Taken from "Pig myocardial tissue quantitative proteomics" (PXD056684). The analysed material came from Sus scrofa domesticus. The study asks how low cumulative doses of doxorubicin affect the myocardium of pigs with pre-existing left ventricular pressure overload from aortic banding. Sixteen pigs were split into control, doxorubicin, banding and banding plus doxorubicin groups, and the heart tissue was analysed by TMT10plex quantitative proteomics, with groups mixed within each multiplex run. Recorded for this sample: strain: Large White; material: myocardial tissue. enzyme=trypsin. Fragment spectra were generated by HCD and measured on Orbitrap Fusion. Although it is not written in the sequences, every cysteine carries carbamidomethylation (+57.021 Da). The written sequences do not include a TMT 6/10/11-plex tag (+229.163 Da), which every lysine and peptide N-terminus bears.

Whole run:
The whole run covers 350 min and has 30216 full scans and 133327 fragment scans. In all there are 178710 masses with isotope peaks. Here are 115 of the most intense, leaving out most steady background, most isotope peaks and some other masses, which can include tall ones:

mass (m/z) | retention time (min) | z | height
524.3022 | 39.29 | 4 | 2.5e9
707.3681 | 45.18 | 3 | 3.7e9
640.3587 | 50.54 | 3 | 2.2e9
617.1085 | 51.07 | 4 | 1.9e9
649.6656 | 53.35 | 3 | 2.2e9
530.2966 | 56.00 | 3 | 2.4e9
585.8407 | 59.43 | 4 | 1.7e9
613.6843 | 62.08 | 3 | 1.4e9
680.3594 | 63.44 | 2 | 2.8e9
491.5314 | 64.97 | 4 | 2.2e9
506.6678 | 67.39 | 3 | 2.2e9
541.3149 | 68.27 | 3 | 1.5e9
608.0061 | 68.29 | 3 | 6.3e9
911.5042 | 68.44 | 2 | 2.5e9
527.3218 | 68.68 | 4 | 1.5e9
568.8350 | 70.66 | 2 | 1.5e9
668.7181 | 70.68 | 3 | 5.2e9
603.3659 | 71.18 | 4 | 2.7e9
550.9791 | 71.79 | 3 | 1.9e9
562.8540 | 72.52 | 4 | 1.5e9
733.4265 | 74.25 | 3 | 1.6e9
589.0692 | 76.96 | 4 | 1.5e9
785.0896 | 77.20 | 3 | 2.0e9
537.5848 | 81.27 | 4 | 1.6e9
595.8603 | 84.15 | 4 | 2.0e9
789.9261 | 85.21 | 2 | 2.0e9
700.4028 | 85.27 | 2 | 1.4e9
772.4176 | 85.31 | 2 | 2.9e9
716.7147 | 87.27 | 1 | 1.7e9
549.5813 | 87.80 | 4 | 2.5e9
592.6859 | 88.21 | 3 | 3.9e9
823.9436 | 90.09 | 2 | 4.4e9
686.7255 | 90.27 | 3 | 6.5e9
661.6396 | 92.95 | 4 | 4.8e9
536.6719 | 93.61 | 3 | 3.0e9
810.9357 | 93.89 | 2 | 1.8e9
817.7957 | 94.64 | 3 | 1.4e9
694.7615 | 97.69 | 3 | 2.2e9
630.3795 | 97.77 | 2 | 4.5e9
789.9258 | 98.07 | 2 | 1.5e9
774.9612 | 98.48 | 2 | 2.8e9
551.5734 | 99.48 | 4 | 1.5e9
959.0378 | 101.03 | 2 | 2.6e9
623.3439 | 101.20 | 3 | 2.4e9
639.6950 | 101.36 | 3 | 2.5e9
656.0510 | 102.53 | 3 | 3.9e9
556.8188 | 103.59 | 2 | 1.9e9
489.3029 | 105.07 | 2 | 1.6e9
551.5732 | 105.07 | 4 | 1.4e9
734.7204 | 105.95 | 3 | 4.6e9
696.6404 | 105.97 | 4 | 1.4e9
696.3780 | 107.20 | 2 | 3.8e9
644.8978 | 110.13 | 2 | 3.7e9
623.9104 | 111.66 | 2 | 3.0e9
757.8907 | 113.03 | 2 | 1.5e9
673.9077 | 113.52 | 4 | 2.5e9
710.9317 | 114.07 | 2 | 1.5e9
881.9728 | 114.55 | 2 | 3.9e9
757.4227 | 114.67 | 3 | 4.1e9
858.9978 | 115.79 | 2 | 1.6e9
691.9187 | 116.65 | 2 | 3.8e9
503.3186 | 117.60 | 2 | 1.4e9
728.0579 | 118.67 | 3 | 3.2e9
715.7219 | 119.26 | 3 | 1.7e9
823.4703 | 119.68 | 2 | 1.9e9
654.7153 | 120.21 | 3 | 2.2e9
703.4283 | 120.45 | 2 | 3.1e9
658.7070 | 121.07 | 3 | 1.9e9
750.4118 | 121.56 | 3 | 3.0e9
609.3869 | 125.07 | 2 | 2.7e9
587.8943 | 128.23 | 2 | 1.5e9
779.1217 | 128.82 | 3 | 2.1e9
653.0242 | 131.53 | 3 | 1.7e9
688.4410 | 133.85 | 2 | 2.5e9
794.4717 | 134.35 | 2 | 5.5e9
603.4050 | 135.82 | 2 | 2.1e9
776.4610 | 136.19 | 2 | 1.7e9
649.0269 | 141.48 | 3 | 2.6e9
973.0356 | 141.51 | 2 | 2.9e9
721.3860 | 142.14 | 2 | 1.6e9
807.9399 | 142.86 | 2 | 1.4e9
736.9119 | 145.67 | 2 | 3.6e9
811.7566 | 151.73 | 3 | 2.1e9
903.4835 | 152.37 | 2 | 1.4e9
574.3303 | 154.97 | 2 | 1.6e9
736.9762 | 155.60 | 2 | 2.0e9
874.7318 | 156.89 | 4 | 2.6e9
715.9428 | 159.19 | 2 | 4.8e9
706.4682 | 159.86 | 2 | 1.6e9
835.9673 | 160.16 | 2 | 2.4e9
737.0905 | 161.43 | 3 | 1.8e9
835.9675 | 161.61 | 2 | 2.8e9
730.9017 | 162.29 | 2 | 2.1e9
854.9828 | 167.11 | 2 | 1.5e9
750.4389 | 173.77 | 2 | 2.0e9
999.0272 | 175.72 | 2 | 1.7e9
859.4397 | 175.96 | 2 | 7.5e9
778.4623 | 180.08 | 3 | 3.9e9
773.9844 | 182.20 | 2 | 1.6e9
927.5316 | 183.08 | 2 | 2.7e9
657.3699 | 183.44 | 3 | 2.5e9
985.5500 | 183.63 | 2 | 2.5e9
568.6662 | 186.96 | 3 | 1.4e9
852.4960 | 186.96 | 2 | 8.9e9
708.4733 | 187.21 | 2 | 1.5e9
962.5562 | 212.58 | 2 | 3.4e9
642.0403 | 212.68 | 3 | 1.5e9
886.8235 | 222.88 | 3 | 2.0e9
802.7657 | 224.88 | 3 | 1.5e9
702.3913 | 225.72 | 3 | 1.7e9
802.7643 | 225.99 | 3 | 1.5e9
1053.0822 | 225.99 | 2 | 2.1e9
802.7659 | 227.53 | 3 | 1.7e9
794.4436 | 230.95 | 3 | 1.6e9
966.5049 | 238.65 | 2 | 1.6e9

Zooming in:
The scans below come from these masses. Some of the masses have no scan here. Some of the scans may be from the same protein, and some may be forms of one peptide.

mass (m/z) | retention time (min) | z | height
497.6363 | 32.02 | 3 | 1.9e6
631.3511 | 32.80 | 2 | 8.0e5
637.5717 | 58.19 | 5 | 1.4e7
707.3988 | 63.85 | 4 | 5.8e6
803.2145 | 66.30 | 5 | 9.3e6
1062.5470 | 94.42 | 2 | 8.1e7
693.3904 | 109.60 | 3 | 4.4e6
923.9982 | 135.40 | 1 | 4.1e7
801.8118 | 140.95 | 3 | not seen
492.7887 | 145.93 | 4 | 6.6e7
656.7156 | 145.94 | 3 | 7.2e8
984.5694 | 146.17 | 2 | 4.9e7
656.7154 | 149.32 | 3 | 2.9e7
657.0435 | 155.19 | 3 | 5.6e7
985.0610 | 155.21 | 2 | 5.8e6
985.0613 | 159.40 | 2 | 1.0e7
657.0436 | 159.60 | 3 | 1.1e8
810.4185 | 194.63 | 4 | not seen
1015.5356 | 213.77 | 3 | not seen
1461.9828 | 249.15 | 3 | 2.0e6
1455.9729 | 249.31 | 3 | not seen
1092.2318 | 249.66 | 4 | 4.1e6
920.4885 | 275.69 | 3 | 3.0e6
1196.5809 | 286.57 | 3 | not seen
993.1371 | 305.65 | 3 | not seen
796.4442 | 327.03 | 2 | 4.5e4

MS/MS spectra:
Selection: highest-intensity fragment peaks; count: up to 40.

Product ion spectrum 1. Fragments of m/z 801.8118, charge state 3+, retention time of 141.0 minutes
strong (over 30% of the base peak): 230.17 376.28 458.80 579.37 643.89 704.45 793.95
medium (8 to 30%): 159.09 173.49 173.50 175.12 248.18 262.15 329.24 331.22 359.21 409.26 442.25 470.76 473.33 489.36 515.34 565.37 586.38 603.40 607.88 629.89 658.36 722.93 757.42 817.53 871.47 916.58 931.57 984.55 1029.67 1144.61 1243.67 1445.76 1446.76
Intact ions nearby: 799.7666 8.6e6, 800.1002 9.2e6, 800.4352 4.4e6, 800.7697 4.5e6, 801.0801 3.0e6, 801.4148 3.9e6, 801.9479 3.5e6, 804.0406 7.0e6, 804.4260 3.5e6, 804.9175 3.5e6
Top hit: TKEVIQEWNLTNIK (confidence 99%)
From: Talin-1 (A0A480KC92)
Peak identities:
m/z 376.28: y1
m/z 489.36: y2
m/z 603.40: y3
m/z 704.45: y4
m/z 931.57: y6
m/z 331.22: b1
m/z 409.26: b3^2
m/z 916.58: b4
m/z 458.80: b4^2
m/z 1029.67: b5
m/z 515.34: b5^2
m/z 579.37: b6^2
m/z 643.89: b7^2
m/z 793.95: b9^2
m/z 586.38: y3-17
m/z 159.09: immonium W
m/z 230.17: whole tag

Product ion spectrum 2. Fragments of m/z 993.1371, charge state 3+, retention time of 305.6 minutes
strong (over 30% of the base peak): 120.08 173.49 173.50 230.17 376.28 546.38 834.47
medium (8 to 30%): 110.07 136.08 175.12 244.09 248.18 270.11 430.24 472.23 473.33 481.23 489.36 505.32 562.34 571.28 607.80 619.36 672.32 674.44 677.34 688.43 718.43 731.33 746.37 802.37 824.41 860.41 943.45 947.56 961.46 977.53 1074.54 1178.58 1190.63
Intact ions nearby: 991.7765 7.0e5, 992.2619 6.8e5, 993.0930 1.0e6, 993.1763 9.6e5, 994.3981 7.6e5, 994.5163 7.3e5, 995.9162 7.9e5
Top hit: FGQDFSTFLEAGVEMASQAPSQEDR at M+1 (confidence 60%)
From: Talin-1 (A0A480KC92), if the peptide is right
Peak identities:
m/z 175.12: y1
m/z 731.33: y6
m/z 802.37: y7
m/z 677.34: b4
m/z 824.41: b5
m/z 120.08: immonium F
m/z 230.17: whole tag

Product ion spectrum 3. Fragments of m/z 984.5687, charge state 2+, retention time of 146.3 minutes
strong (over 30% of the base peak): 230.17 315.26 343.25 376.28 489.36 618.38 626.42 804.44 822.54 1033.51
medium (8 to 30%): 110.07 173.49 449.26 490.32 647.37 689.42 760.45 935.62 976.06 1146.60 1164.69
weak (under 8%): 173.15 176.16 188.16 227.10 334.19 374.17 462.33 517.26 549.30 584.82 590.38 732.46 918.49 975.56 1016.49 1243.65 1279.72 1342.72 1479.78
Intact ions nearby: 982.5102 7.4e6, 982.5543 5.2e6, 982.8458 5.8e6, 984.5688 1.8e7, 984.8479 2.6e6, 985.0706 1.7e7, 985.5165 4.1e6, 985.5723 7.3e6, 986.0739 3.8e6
Top hit: IFQADNDLPVHLK (confidence 99%)
From: Cytochrome c oxidase subunit 7A1, mitochondrial (COX7A1, Q8SPJ9)
Peak identities:
m/z 376.28: y1
m/z 489.36: y2
m/z 626.42: y3
m/z 822.54: y5
m/z 935.62: y6
m/z 1164.69: y8
m/z 1279.72: y9
m/z 343.25: b1
m/z 490.32: b2
m/z 618.38: b3
m/z 689.42: b4
m/z 804.44: b5
m/z 918.49: b6
m/z 1033.51: b7
m/z 1146.60: b8
m/z 1243.65: b9
m/z 1342.72: b10
m/z 1479.78: b11
m/z 1016.49: b7-17
m/z 315.26: a1
m/z 462.33: a2
m/z 590.38: a3
m/z 975.56: parent-18^2
m/z 976.06: parent-17^2
m/z 334.19: int(PVH)
m/z 110.07: immonium H
m/z 230.17: whole tag

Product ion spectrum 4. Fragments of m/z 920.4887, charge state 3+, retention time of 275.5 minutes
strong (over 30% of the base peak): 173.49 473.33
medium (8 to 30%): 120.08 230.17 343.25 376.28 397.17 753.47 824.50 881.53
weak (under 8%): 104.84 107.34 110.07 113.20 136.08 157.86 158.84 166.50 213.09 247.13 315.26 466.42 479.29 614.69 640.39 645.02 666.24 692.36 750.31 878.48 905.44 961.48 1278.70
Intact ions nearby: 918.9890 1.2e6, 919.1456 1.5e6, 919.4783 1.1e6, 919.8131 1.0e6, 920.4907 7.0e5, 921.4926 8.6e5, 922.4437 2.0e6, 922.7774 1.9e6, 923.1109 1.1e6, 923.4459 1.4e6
Top hit: IPEALAGPPSDFGLFLSDDDPK (confidence 90%)
From: Talin-1 (A0A480KC92)
Peak identities:
m/z 376.28: y1
m/z 473.33: y2
m/z 905.44: y6
m/z 343.25: b1
m/z 640.39: b4
m/z 753.47: b5
m/z 824.50: b6
m/z 881.53: b7
m/z 315.26: a1
m/z 213.09: int(DP)
m/z 397.17: int(PPSD)
m/z 120.08: immonium F
m/z 230.17: whole tag

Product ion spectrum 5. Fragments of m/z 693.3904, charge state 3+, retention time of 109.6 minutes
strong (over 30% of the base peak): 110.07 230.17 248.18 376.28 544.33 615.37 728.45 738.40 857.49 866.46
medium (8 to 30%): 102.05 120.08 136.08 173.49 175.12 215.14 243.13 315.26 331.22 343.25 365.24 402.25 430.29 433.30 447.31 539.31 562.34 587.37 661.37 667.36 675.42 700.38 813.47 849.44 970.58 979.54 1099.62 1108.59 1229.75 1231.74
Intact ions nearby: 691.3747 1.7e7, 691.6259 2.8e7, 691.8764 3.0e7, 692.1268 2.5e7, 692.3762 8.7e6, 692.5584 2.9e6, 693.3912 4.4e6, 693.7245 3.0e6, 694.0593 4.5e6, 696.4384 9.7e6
Top hit: TVNALEIELQAQHNLR (confidence 99%)
Peak identities:
m/z 175.12: y1
m/z 402.25: y3
m/z 539.31: y4
m/z 667.36: y5
m/z 738.40: y6
m/z 866.46: y7
m/z 979.54: y8
m/z 1108.59: y9
m/z 331.22: b1
m/z 430.29: b2
m/z 544.33: b3
m/z 615.37: b4
m/z 728.45: b5
m/z 857.49: b6
m/z 970.58: b7
m/z 1099.62: b8
m/z 849.44: y7-17
m/z 587.37: a4
m/z 215.14: int(LE-28)
m/z 243.13: int(LE)
m/z 102.05: immonium E
m/z 110.07: immonium H
m/z 230.17: whole tag

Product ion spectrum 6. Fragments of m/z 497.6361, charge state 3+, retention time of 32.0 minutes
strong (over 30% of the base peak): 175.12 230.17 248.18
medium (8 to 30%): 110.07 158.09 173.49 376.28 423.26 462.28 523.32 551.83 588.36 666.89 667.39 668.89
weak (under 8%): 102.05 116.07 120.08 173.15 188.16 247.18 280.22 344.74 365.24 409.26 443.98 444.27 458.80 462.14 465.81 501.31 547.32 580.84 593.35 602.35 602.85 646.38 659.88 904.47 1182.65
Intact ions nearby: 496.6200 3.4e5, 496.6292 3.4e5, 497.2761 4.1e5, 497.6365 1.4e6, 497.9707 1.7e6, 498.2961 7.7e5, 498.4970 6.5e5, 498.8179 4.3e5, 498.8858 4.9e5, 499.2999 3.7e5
Top hit: KEEVTGTLR (confidence 99%)
From: Talin-1 (A0A480KC92)
Peak identities:
m/z 175.12: y1
m/z 547.32: y5
m/z 646.38: y6
m/z 904.47: y8
m/z 423.26: b3^2
m/z 523.32: b5^2
m/z 551.83: b6^2
m/z 602.35: b7^2
m/z 158.09: y1-17
m/z 593.35: b7-18^2
m/z 102.05: immonium E
m/z 230.17: whole tag
m/z 602.85: b7^2+i

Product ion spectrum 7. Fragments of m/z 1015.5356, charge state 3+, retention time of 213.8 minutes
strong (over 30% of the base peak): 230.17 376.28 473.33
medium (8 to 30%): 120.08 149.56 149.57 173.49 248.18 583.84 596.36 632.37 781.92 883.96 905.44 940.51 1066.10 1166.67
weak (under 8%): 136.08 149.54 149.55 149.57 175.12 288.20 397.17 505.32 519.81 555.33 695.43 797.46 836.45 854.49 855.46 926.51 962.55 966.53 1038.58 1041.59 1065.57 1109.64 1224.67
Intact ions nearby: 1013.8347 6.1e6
Compared with scan 4, this peptide measures about 285.14 Da heavier. Shared peaks include scan 4's y1, y2 and y6. Shifted by that mass: scan 4's b7 to 1166.67 (b9 here).
Top hit: ERIPEALAGPPSDFGLFLSDDDPK (confidence 99%)
From: Talin-1 (A0A480KC92)
Peak identities:
m/z 376.28: y1
m/z 473.33: y2
m/z 905.44: y6
m/z 854.49: b5
m/z 519.81: b7^2
m/z 555.33: b8^2
m/z 1166.67: b9
m/z 583.84: b9^2
m/z 632.37: b10^2
m/z 781.92: b13^2
m/z 855.46: b14^2
m/z 883.96: b15^2
m/z 940.51: b16^2
m/z 397.17: int(PPSD)
m/z 120.08: immonium F
m/z 230.17: whole tag

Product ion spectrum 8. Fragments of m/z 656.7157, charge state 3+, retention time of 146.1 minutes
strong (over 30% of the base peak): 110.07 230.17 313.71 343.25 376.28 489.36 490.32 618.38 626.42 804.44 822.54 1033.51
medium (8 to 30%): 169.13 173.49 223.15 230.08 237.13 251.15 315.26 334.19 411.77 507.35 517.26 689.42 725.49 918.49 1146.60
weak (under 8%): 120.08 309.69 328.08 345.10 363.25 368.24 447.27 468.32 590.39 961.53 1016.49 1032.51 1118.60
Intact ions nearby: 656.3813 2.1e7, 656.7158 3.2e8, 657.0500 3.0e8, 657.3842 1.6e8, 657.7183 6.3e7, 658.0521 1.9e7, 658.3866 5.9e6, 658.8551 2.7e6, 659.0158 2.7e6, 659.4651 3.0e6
Same neutral mass as scan 3, in a different charge state and at about the same time. Shared peaks include scan 3's b5, b6, b7, b8, y1, y2, y3 and y5.
Top hit: IFQADNDLPVHLK (confidence 99%)
From: Cytochrome c oxidase subunit 7A1, mitochondrial (COX7A1, Q8SPJ9)
Peak identities:
m/z 376.28: y1
m/z 489.36: y2
m/z 626.42: y3
m/z 313.71: y3^2
m/z 725.49: y4
m/z 363.25: y4^2
m/z 822.54: y5
m/z 411.77: y5^2
m/z 468.32: y6^2
m/z 343.25: b1
m/z 490.32: b2
m/z 618.38: b3
m/z 689.42: b4
m/z 804.44: b5
m/z 918.49: b6
m/z 1033.51: b7
m/z 1146.60: b8
m/z 1016.49: b7-17
m/z 315.26: a1
m/z 590.39: a3
m/z 1118.60: a8
m/z 223.15: int(HL-28)
m/z 230.08: int(DN)
m/z 237.13: int(VH)
m/z 251.15: int(HL)
m/z 334.19: int(PVH)
m/z 345.10: int(DND)
m/z 447.27: int(LPVH)
m/z 110.07: immonium H
m/z 120.08: immonium F
m/z 230.17: whole tag

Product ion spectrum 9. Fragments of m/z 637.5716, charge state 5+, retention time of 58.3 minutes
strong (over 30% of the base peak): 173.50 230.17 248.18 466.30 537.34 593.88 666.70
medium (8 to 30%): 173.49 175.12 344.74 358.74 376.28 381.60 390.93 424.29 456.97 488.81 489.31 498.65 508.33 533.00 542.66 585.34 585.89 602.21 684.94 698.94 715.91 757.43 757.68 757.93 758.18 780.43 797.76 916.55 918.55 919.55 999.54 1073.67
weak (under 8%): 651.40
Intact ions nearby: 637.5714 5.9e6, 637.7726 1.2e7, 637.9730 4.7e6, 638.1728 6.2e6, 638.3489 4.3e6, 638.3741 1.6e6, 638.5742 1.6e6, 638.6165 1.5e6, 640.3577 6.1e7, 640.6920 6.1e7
Top hit: KEPKPEPMEEDLPENKK (confidence 99%)
From: Stress-induced-phosphoprotein 1 isoform b (A0A480S0T3)
Peak identities:
m/z 376.28: y1
m/z 424.29: y3^2
m/z 488.81: y4^2
m/z 1073.67: y5
m/z 537.34: y5^2
m/z 593.88: y6^2
m/z 651.40: y7^2
m/z 715.91: y8^2
m/z 780.43: y9^2
m/z 358.74: b2^2
m/z 585.89: b4^2
m/z 390.93: b4^3
m/z 698.94: b6^2
m/z 466.30: b6^3
m/z 498.65: b7^3
m/z 585.34: b9^3
m/z 999.54: b11^2
m/z 666.70: b11^3
m/z 602.21: int(PMEED)
m/z 230.17: whole tag
m/z 489.31: y4^2+i

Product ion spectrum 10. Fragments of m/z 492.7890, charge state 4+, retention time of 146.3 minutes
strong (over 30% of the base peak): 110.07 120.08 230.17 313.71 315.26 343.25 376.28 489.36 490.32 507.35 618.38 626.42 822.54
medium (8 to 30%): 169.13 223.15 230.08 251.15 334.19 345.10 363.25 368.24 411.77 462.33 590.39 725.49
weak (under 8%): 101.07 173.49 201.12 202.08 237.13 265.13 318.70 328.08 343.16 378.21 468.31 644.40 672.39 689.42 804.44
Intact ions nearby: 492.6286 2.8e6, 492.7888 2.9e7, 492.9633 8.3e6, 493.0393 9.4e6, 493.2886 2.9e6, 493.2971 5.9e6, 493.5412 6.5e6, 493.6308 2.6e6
The same neutral mass as scan 8, in a different charge state and at about the same time. Recurring here: scan 8's y2, y3, y3^2, y4, y4^2, y5, y5^2 and y6^2.
Top hit: IFQADNDLPVHLK (confidence 70%); else LFQEDNGIPVHLK (confidence 25%)
The evidence is split between these peptides.
From: Cytochrome c oxidase subunit 7A1, mitochondrial (COX7A1, Q8SPJ9), if the peptide is right
Peak identities, taking the likeliest candidate:
m/z 376.28: y1
m/z 489.36: y2
m/z 626.42: y3
m/z 313.71: y3^2
m/z 725.49: y4
m/z 363.25: y4^2
m/z 822.54: y5
m/z 411.77: y5^2
m/z 468.31: y6^2
m/z 343.25: b1
m/z 490.32: b2
m/z 618.38: b3
m/z 689.42: b4
m/z 804.44: b5
m/z 672.39: b4-17
m/z 315.26: a1
m/z 462.33: a2
m/z 590.39: a3
m/z 202.08: int(DN-28)
m/z 223.15: int(HL-28)
m/z 230.08: int(DN)
m/z 237.13: int(VH)
m/z 251.15: int(HL)
m/z 334.19: int(PVH)
m/z 343.16: int(NDL)
m/z 345.10: int(DND)
m/z 101.07: immonium Q
m/z 110.07: immonium H
m/z 120.08: immonium F
m/z 230.17: whole tag

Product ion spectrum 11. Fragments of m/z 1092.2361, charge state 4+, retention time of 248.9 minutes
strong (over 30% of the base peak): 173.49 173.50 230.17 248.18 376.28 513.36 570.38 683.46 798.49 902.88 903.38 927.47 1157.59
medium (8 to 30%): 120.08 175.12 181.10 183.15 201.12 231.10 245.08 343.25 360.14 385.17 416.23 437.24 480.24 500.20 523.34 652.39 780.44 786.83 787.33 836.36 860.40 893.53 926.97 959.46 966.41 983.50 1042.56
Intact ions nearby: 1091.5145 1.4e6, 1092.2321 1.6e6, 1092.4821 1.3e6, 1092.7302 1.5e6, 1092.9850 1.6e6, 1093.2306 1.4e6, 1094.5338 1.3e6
Top hit: LGLGIDEDDPTADDSSAAVTEEMPPLEGDDDTSRMEEVD (confidence 60%)
From: Heat shock protein HSP 90-alpha (HSP90AA1, O02705), if the peptide is right
Peak identities:
m/z 966.41: y8
m/z 902.88: y16^2
m/z 343.25: b1
m/z 513.36: b3
m/z 570.38: b4
m/z 683.46: b5
m/z 798.49: b6
m/z 1042.56: b8
m/z 1157.59: b9
m/z 360.14: int(TEE)
m/z 385.17: int(DPTA)
m/z 437.24: int(PPLE)
m/z 500.20: int(PTADD)
m/z 230.17: whole tag
m/z 903.38: y16^2+i

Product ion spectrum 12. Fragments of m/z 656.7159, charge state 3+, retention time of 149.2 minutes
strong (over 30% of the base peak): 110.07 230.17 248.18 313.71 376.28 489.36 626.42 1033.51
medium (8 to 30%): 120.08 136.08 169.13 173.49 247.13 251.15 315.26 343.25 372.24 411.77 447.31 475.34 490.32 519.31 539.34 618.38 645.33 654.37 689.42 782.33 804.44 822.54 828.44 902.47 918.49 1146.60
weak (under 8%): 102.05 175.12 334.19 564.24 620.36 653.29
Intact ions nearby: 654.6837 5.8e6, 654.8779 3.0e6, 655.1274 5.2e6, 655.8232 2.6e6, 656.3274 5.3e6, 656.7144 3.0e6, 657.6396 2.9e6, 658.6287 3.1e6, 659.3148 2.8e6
The same precursor as scan 8, but 3 min later. The peaks in common include that scan's b7, b8, y1, y2, y3, y3^2, y5 and y5^2.
Top hit: IFQADNDLPVHLK (confidence 99%)
From: Cytochrome c oxidase subunit 7A1, mitochondrial (COX7A1, Q8SPJ9)
Peak identities:
m/z 376.28: y1
m/z 489.36: y2
m/z 626.42: y3
m/z 313.71: y3^2
m/z 822.54: y5
m/z 411.77: y5^2
m/z 343.25: b1
m/z 490.32: b2
m/z 618.38: b3
m/z 689.42: b4
m/z 804.44: b5
m/z 918.49: b6
m/z 1033.51: b7
m/z 1146.60: b8
m/z 315.26: a1
m/z 251.15: int(HL)
m/z 334.19: int(PVH)
m/z 110.07: immonium H
m/z 120.08: immonium F
m/z 230.17: whole tag

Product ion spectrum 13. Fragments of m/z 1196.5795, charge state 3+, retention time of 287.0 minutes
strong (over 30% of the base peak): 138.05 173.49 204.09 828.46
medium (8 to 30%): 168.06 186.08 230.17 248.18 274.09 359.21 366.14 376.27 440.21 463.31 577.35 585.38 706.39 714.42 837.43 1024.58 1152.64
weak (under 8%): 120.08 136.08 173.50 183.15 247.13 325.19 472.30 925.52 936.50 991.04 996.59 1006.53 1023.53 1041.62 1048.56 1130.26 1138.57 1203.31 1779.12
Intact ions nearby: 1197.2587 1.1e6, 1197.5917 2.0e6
Top hit: ELLENPVQPINDMSYFGCLDSVMENSK (confidence 90%)
From: Talin-1 (A0A480KC92)
Peak identities:
m/z 376.27: y1
m/z 463.31: y2
m/z 577.35: y3
m/z 706.39: y4
m/z 837.43: y5
m/z 936.50: y6
m/z 1023.53: y7
m/z 1138.57: y8
m/z 359.21: b1
m/z 472.30: b2
m/z 585.38: b3
m/z 714.42: b4
m/z 828.46: b5
m/z 925.52: b6
m/z 1024.58: b7
m/z 1152.64: b8
m/z 996.59: a7
m/z 325.19: int(PVQ)
m/z 440.21: int(ENPV)
m/z 120.08: immonium F
m/z 136.08: immonium Y
m/z 230.17: whole tag

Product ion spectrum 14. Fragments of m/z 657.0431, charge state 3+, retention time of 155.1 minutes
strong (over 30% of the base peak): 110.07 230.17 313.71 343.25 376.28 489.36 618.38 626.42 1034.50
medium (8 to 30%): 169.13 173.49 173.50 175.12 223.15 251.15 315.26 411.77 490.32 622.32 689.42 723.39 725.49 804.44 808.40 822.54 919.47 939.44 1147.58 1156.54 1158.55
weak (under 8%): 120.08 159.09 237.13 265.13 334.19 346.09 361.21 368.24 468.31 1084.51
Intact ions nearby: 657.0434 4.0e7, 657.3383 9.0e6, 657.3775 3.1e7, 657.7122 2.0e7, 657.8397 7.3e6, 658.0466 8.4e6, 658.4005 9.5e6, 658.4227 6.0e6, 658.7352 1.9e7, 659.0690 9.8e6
Relative to scan 12, the neutral mass is about 0.98 Da heavier. Recurring here: scan 12's b4, b5, y1, y2, y3, y3^2, y5 and y5^2. Shifted by that mass: that scan's b6 to 919.47, b7 to 1034.50, b8 to 1147.58.
Top hit: IFQADN[+0.9840]DLPVHLK (confidence 99%)
From: Cytochrome c oxidase subunit 7A1, mitochondrial (COX7A1, Q8SPJ9)
Peak identities:
m/z 376.28: y1
m/z 489.36: y2
m/z 626.42: y3
m/z 313.71: y3^2
m/z 725.49: y4
m/z 822.54: y5
m/z 411.77: y5^2
m/z 468.31: y6^2
m/z 343.25: b1
m/z 490.32: b2
m/z 618.38: b3
m/z 689.42: b4
m/z 804.44: b5
m/z 919.47: b6
m/z 1034.50: b7
m/z 1147.58: b8
m/z 315.26: a1
m/z 223.15: int(HL-28)
m/z 237.13: int(VH)
m/z 251.15: int(HL)
m/z 334.19: int(PVH)
m/z 346.09: int(DN[+0.9840]D)
m/z 110.07: immonium H
m/z 120.08: immonium F
m/z 230.17: whole tag

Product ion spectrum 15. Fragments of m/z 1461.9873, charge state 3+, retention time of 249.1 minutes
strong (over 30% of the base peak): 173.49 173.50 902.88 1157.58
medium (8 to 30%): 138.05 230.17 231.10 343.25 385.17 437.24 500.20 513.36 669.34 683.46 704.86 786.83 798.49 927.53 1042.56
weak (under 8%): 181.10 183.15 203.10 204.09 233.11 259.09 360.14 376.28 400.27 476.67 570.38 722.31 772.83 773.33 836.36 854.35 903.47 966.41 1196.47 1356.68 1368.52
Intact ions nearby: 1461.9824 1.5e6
Top hit: LGLGIDEDDPTADDSSAAVTEEM[+15.9949]PPLEGDDDTSRMEEVD at M+2 (confidence 65%); else LGLGIDEDDP[+15.9949]TADDSSAAVTEEMPPLEGDDDTSRMEEVD at M+2 (confidence 20%)
Localization is not certain.
From: Heat shock protein HSP 90-alpha (HSP90AA1, O02705)
Peak identities, taking the likeliest candidate:
m/z 233.11: y2
m/z 966.41: y8
m/z 1196.47: y10
m/z 1368.52: y12
m/z 854.35: y15^2
m/z 902.88: y16^2
m/z 343.25: b1
m/z 400.27: b2
m/z 513.36: b3
m/z 570.38: b4
m/z 683.46: b5
m/z 798.49: b6
m/z 927.53: b7
m/z 1042.56: b8
m/z 1157.58: b9
m/z 360.14: int(TEE)
m/z 385.17: int(DPTA)
m/z 437.24: int(PPLE)
m/z 500.20: int(PTADD)
m/z 230.17: whole tag

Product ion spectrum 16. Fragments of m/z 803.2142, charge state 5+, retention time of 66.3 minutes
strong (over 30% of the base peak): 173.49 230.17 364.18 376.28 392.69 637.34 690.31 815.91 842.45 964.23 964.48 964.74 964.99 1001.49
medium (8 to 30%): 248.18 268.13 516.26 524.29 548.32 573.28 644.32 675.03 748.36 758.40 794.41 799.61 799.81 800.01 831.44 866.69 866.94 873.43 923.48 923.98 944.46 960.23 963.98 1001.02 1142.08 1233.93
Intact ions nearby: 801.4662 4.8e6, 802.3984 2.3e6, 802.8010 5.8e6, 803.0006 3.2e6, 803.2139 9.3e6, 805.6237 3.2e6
Top hit: ESEDKPEIEDVGSDEEEEEKKDGDK at M+1 (confidence 90%)
From: Heat shock protein HSP 90-alpha (HSP90AA1, O02705)
Peak identities:
m/z 376.28: y1
m/z 548.32: y3
m/z 675.03: y11^3
m/z 794.41: y15^3
m/z 690.31: b4
m/z 524.29: b5^2
m/z 637.34: b7^2
m/z 758.40: b9^2
m/z 815.91: b10^2
m/z 799.61: parent-17^5
m/z 230.17: whole tag
m/z 799.81: parent-17^5+i
m/z 800.01: parent-17^5+2i

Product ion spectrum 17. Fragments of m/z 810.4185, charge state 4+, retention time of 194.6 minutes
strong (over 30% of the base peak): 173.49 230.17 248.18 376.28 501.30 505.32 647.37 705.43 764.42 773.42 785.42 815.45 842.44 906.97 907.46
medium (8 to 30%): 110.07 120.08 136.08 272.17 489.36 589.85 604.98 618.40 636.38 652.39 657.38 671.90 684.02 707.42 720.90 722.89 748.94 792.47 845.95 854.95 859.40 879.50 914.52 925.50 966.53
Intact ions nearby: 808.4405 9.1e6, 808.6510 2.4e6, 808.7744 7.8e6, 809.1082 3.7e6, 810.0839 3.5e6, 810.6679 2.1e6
Top hit: AKDLDPTNMTYMTNQAAVYFEK (confidence 90%)
From: Stress-induced-phosphoprotein 1 isoform b (A0A480S0T3)
Peak identities:
m/z 376.28: y1
m/z 505.32: y2
m/z 652.39: y3
m/z 815.45: y4
m/z 914.52: y5
m/z 501.30: b5^2
m/z 657.38: b8^2
m/z 722.89: b9^2
m/z 773.42: b10^2
m/z 854.95: b11^2
m/z 764.42: b10-18^2
m/z 845.95: b11-18^2
m/z 120.08: immonium F
m/z 136.08: immonium Y
m/z 230.17: whole tag

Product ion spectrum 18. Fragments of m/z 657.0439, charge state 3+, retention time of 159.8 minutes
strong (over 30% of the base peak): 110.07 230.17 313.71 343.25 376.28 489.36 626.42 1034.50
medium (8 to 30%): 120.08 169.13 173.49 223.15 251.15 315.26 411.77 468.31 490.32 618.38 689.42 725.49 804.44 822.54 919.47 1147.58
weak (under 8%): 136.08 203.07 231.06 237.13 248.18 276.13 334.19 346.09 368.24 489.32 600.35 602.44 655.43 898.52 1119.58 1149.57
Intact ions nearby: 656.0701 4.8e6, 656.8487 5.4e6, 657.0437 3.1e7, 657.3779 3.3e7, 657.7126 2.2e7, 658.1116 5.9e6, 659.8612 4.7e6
Same precursor as scan 14, but 5 min later. The peaks in common include scan 14's y1, y2, y3, y3^2, y4, y5, y5^2 and y6^2.
Top hit: IFQADN[+0.9840]DLPVHLK (confidence 99%)
From: Cytochrome c oxidase subunit 7A1, mitochondrial (COX7A1, Q8SPJ9)
Peak identities:
m/z 376.28: y1
m/z 489.36: y2
m/z 626.42: y3
m/z 313.71: y3^2
m/z 725.49: y4
m/z 822.54: y5
m/z 411.77: y5^2
m/z 468.31: y6^2
m/z 343.25: b1
m/z 490.32: b2
m/z 618.38: b3
m/z 689.42: b4
m/z 804.44: b5
m/z 919.47: b6
m/z 1034.50: b7
m/z 1147.58: b8
m/z 315.26: a1
m/z 1119.58: a8
m/z 203.07: int(DN[+0.9840]-28)
m/z 223.15: int(HL-28)
m/z 231.06: int(DN[+0.9840])
m/z 237.13: int(VH)
m/z 251.15: int(HL)
m/z 276.13: int(FQ)
m/z 334.19: int(PVH)
m/z 346.09: int(DN[+0.9840]D)
m/z 110.07: immonium H
m/z 120.08: immonium F
m/z 230.17: whole tag

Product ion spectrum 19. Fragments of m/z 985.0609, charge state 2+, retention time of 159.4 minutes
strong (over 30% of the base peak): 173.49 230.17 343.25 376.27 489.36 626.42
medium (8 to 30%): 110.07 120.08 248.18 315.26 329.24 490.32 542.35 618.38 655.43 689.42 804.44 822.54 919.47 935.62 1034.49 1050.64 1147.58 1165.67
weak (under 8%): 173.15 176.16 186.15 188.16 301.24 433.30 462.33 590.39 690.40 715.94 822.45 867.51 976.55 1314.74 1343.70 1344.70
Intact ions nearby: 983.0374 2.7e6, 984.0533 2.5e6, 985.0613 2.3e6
The same neutral mass as scan 14, in a different charge state, but 4 min later. Shared peaks include scan 14's b5, b6, b7, b8, y1, y2, y3 and y5.
Top hit: IFQADN[+0.9840]DLPVHLK (confidence 99%)
From: Cytochrome c oxidase subunit 7A1, mitochondrial (COX7A1, Q8SPJ9)
Peak identities:
m/z 376.27: y1
m/z 489.36: y2
m/z 626.42: y3
m/z 822.54: y5
m/z 935.62: y6
m/z 1050.64: y7
m/z 1165.67: y8
m/z 343.25: b1
m/z 490.32: b2
m/z 618.38: b3
m/z 689.42: b4
m/z 804.44: b5
m/z 919.47: b6
m/z 1034.49: b7
m/z 1147.58: b8
m/z 1343.70: b10
m/z 315.26: a1
m/z 462.33: a2
m/z 590.39: a3
m/z 976.55: parent-17^2
m/z 110.07: immonium H
m/z 120.08: immonium F
m/z 230.17: whole tag
m/z 1344.70: b10+i

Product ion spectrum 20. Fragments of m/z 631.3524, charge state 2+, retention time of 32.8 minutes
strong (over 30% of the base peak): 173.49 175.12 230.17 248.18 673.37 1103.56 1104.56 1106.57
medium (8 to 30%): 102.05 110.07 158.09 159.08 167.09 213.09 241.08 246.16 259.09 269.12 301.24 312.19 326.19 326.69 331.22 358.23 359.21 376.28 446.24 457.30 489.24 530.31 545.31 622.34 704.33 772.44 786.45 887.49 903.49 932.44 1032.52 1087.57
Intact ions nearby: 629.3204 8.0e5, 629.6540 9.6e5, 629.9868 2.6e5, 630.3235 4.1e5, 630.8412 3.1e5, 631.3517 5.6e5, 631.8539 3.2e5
Top hit: ESVQITAER (confidence 99%)
From: ELKS/RAB6-interacting/CAST family member 1 (ERC1, A0A8D0M917)
Peak identities:
m/z 175.12: y1
m/z 903.49: y8
m/z 359.21: b1
m/z 446.24: b2
m/z 545.31: b3
m/z 673.37: b4
m/z 786.45: b5
m/z 887.49: b6
m/z 1087.57: b8
m/z 158.09: y1-17
m/z 331.22: a1
m/z 622.34: parent-18^2
m/z 102.05: immonium E
m/z 230.17: whole tag

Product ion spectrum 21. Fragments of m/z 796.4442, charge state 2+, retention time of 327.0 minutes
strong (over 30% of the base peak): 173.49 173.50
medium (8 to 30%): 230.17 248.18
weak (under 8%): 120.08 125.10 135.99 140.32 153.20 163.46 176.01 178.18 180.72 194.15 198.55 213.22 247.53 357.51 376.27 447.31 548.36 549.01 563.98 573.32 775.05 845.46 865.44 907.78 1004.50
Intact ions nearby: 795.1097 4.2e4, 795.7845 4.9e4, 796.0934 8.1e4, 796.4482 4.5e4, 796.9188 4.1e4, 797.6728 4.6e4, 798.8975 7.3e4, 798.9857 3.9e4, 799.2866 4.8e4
Top hit: no confident match

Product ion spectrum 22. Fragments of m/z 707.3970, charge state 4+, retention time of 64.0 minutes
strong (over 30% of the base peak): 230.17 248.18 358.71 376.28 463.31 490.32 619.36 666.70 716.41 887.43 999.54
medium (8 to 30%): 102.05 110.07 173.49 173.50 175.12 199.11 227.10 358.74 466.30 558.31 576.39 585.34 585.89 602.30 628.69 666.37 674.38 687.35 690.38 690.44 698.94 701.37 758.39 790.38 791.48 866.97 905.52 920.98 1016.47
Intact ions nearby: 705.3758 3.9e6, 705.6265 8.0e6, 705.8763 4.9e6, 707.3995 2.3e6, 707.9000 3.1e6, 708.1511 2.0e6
Relative to scan 9, this peptide measures about 357.26 Da lighter. Recurring here: that scan's b2^2, b4^2, b6^2, b6^3, b9^3, b11^2, b11^3 and y1. Moved by the same mass, divided by the ion's charge: that scan's y5 to 716.41 (y4 here), y5^2 to 358.71 (y4^2 here).
Top hit: KEPKPEPMEEDLPENK (confidence 99%)
From: Stress-induced-phosphoprotein 1 isoform b (A0A480S0T3)
Peak identities:
m/z 376.28: y1
m/z 490.32: y2
m/z 619.36: y3
m/z 716.41: y4
m/z 358.71: y4^2
m/z 358.74: b2^2
m/z 585.89: b4^2
m/z 698.94: b6^2
m/z 466.30: b6^3
m/z 585.34: b9^3
m/z 999.54: b11^2
m/z 666.70: b11^3
m/z 199.11: int(EP-28)
m/z 227.10: int(EP)
m/z 102.05: immonium E
m/z 230.17: whole tag
Probably co-isolated: QAEEAEEQANTNLSK (3+), giving y2 463.31, b3 558.31, y3 576.39, b4 687.35, y4 690.44, b5 758.39, y5 791.48, b6 887.43, y6 905.52, b7 1016.47

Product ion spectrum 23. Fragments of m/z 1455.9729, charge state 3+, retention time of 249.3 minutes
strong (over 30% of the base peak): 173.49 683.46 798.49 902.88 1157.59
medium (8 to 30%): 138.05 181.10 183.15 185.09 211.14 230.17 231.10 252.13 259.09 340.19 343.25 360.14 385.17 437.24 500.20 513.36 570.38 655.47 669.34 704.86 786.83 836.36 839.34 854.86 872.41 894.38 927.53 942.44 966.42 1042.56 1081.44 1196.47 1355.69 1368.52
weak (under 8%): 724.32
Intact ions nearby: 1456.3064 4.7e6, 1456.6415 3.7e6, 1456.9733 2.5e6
Top hit: LGLGIDEDDPTADDSSAAVTEEMPPLEGDDDTSRMEEVD (confidence 90%)
From: Heat shock protein HSP 90-alpha (HSP90AA1, O02705)
Peak identities:
m/z 966.42: y8
m/z 1081.44: y9
m/z 1196.47: y10
m/z 1368.52: y12
m/z 902.88: y16^2
m/z 343.25: b1
m/z 513.36: b3
m/z 570.38: b4
m/z 683.46: b5
m/z 798.49: b6
m/z 927.53: b7
m/z 1042.56: b8
m/z 1157.59: b9
m/z 1355.69: b11
m/z 655.47: a5
m/z 183.15: int(PL-28)
m/z 211.14: int(PL)
m/z 231.10: int(TE)
m/z 259.09: int(EE)
m/z 340.19: int(PLE)
m/z 360.14: int(TEE)
m/z 385.17: int(DPTA)
m/z 437.24: int(PPLE)
m/z 500.20: int(PTADD)
m/z 230.17: whole tag

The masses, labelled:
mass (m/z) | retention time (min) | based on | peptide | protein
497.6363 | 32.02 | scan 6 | KEEVTGTLR | Talin-1 (A0A480KC92)
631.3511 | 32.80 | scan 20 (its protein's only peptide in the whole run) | ESVQITAER | ERC1 (rests on one peptide)
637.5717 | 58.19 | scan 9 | KEPKPEPMEEDLPENKK | Stress-induced-phosphoprotein 1 isoform b (A0A480S0T3)
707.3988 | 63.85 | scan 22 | KEPKPEPMEEDLPENK | Stress-induced-phosphoprotein 1 isoform b (A0A480S0T3)
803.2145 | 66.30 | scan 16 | ESEDKPEIEDVGSDEEEEEKKDGDK at M+1 | HSP90AA1
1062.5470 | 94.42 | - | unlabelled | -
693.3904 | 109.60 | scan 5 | TVNALEIELQAQHNLR | -
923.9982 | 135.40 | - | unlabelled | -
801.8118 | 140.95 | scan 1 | TKEVIQEWNLTNIK | Talin-1 (A0A480KC92)
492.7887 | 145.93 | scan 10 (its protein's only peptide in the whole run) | IFQADNDLPVHLK (uncertain) | COX7A1, if the peptide is right (rests on one peptide)
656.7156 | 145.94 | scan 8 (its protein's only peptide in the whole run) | IFQADNDLPVHLK | COX7A1 (rests on one peptide)
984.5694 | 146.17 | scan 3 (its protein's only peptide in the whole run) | IFQADNDLPVHLK | COX7A1 (rests on one peptide)
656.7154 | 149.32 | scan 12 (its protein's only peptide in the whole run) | IFQADNDLPVHLK | COX7A1 (rests on one peptide)
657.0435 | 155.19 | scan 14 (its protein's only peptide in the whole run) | IFQADN[+0.9840]DLPVHLK | COX7A1 (rests on one peptide)
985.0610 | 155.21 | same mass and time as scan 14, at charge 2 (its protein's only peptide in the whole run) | IFQADN[+0.9840]DLPVHLK | COX7A1 (rests on one peptide)
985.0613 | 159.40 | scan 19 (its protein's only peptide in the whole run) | IFQADN[+0.9840]DLPVHLK | COX7A1 (rests on one peptide)
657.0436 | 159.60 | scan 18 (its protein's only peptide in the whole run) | IFQADN[+0.9840]DLPVHLK | COX7A1 (rests on one peptide)
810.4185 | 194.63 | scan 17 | AKDLDPTNMTYMTNQAAVYFEK | Stress-induced-phosphoprotein 1 isoform b (A0A480S0T3)
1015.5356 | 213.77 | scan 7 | ERIPEALAGPPSDFGLFLSDDDPK | Talin-1 (A0A480KC92)
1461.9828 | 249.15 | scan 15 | LGLGIDEDDPTADDSSAAVTEEM[+15.9949]PPLEGDDDTSRMEEVD at M+2 (site uncertain) | HSP90AA1
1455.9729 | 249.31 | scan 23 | LGLGIDEDDPTADDSSAAVTEEMPPLEGDDDTSRMEEVD | HSP90AA1
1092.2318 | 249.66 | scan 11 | LGLGIDEDDPTADDSSAAVTEEMPPLEGDDDTSRMEEVD (uncertain) | HSP90AA1, if the peptide is right
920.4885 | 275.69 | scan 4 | IPEALAGPPSDFGLFLSDDDPK | Talin-1 (A0A480KC92)
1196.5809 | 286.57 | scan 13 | ELLENPVQPINDMSYFGCLDSVMENSK | Talin-1 (A0A480KC92)
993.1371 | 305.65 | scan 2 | FGQDFSTFLEAGVEMASQAPSQEDR at M+1 (uncertain) | Talin-1 (A0A480KC92), if the peptide is right
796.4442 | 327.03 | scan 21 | unlabelled | -

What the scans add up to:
- Scans 1, 4, 6, 7 and 13: 5 peptides of Talin-1 (A0A480KC92). These scans cover residues 34-57, 138-146, 344-357 and 1375-1401 of its 2541 residues. Scan 2 may belong here too.
- Scans 9, 17 and 22: 3 peptides of Stress-induced-phosphoprotein 1 isoform b (A0A480S0T3). These scans cover residues 207-223 and 251-272 of its 495 residues.
- Scans 15, 16 and 23: 2 peptides of Heat shock protein HSP 90-alpha (HSP90AA1, O02705). These scans cover residues 251-275 and 695-733 of its 733 residues. Scan 11 may belong here too.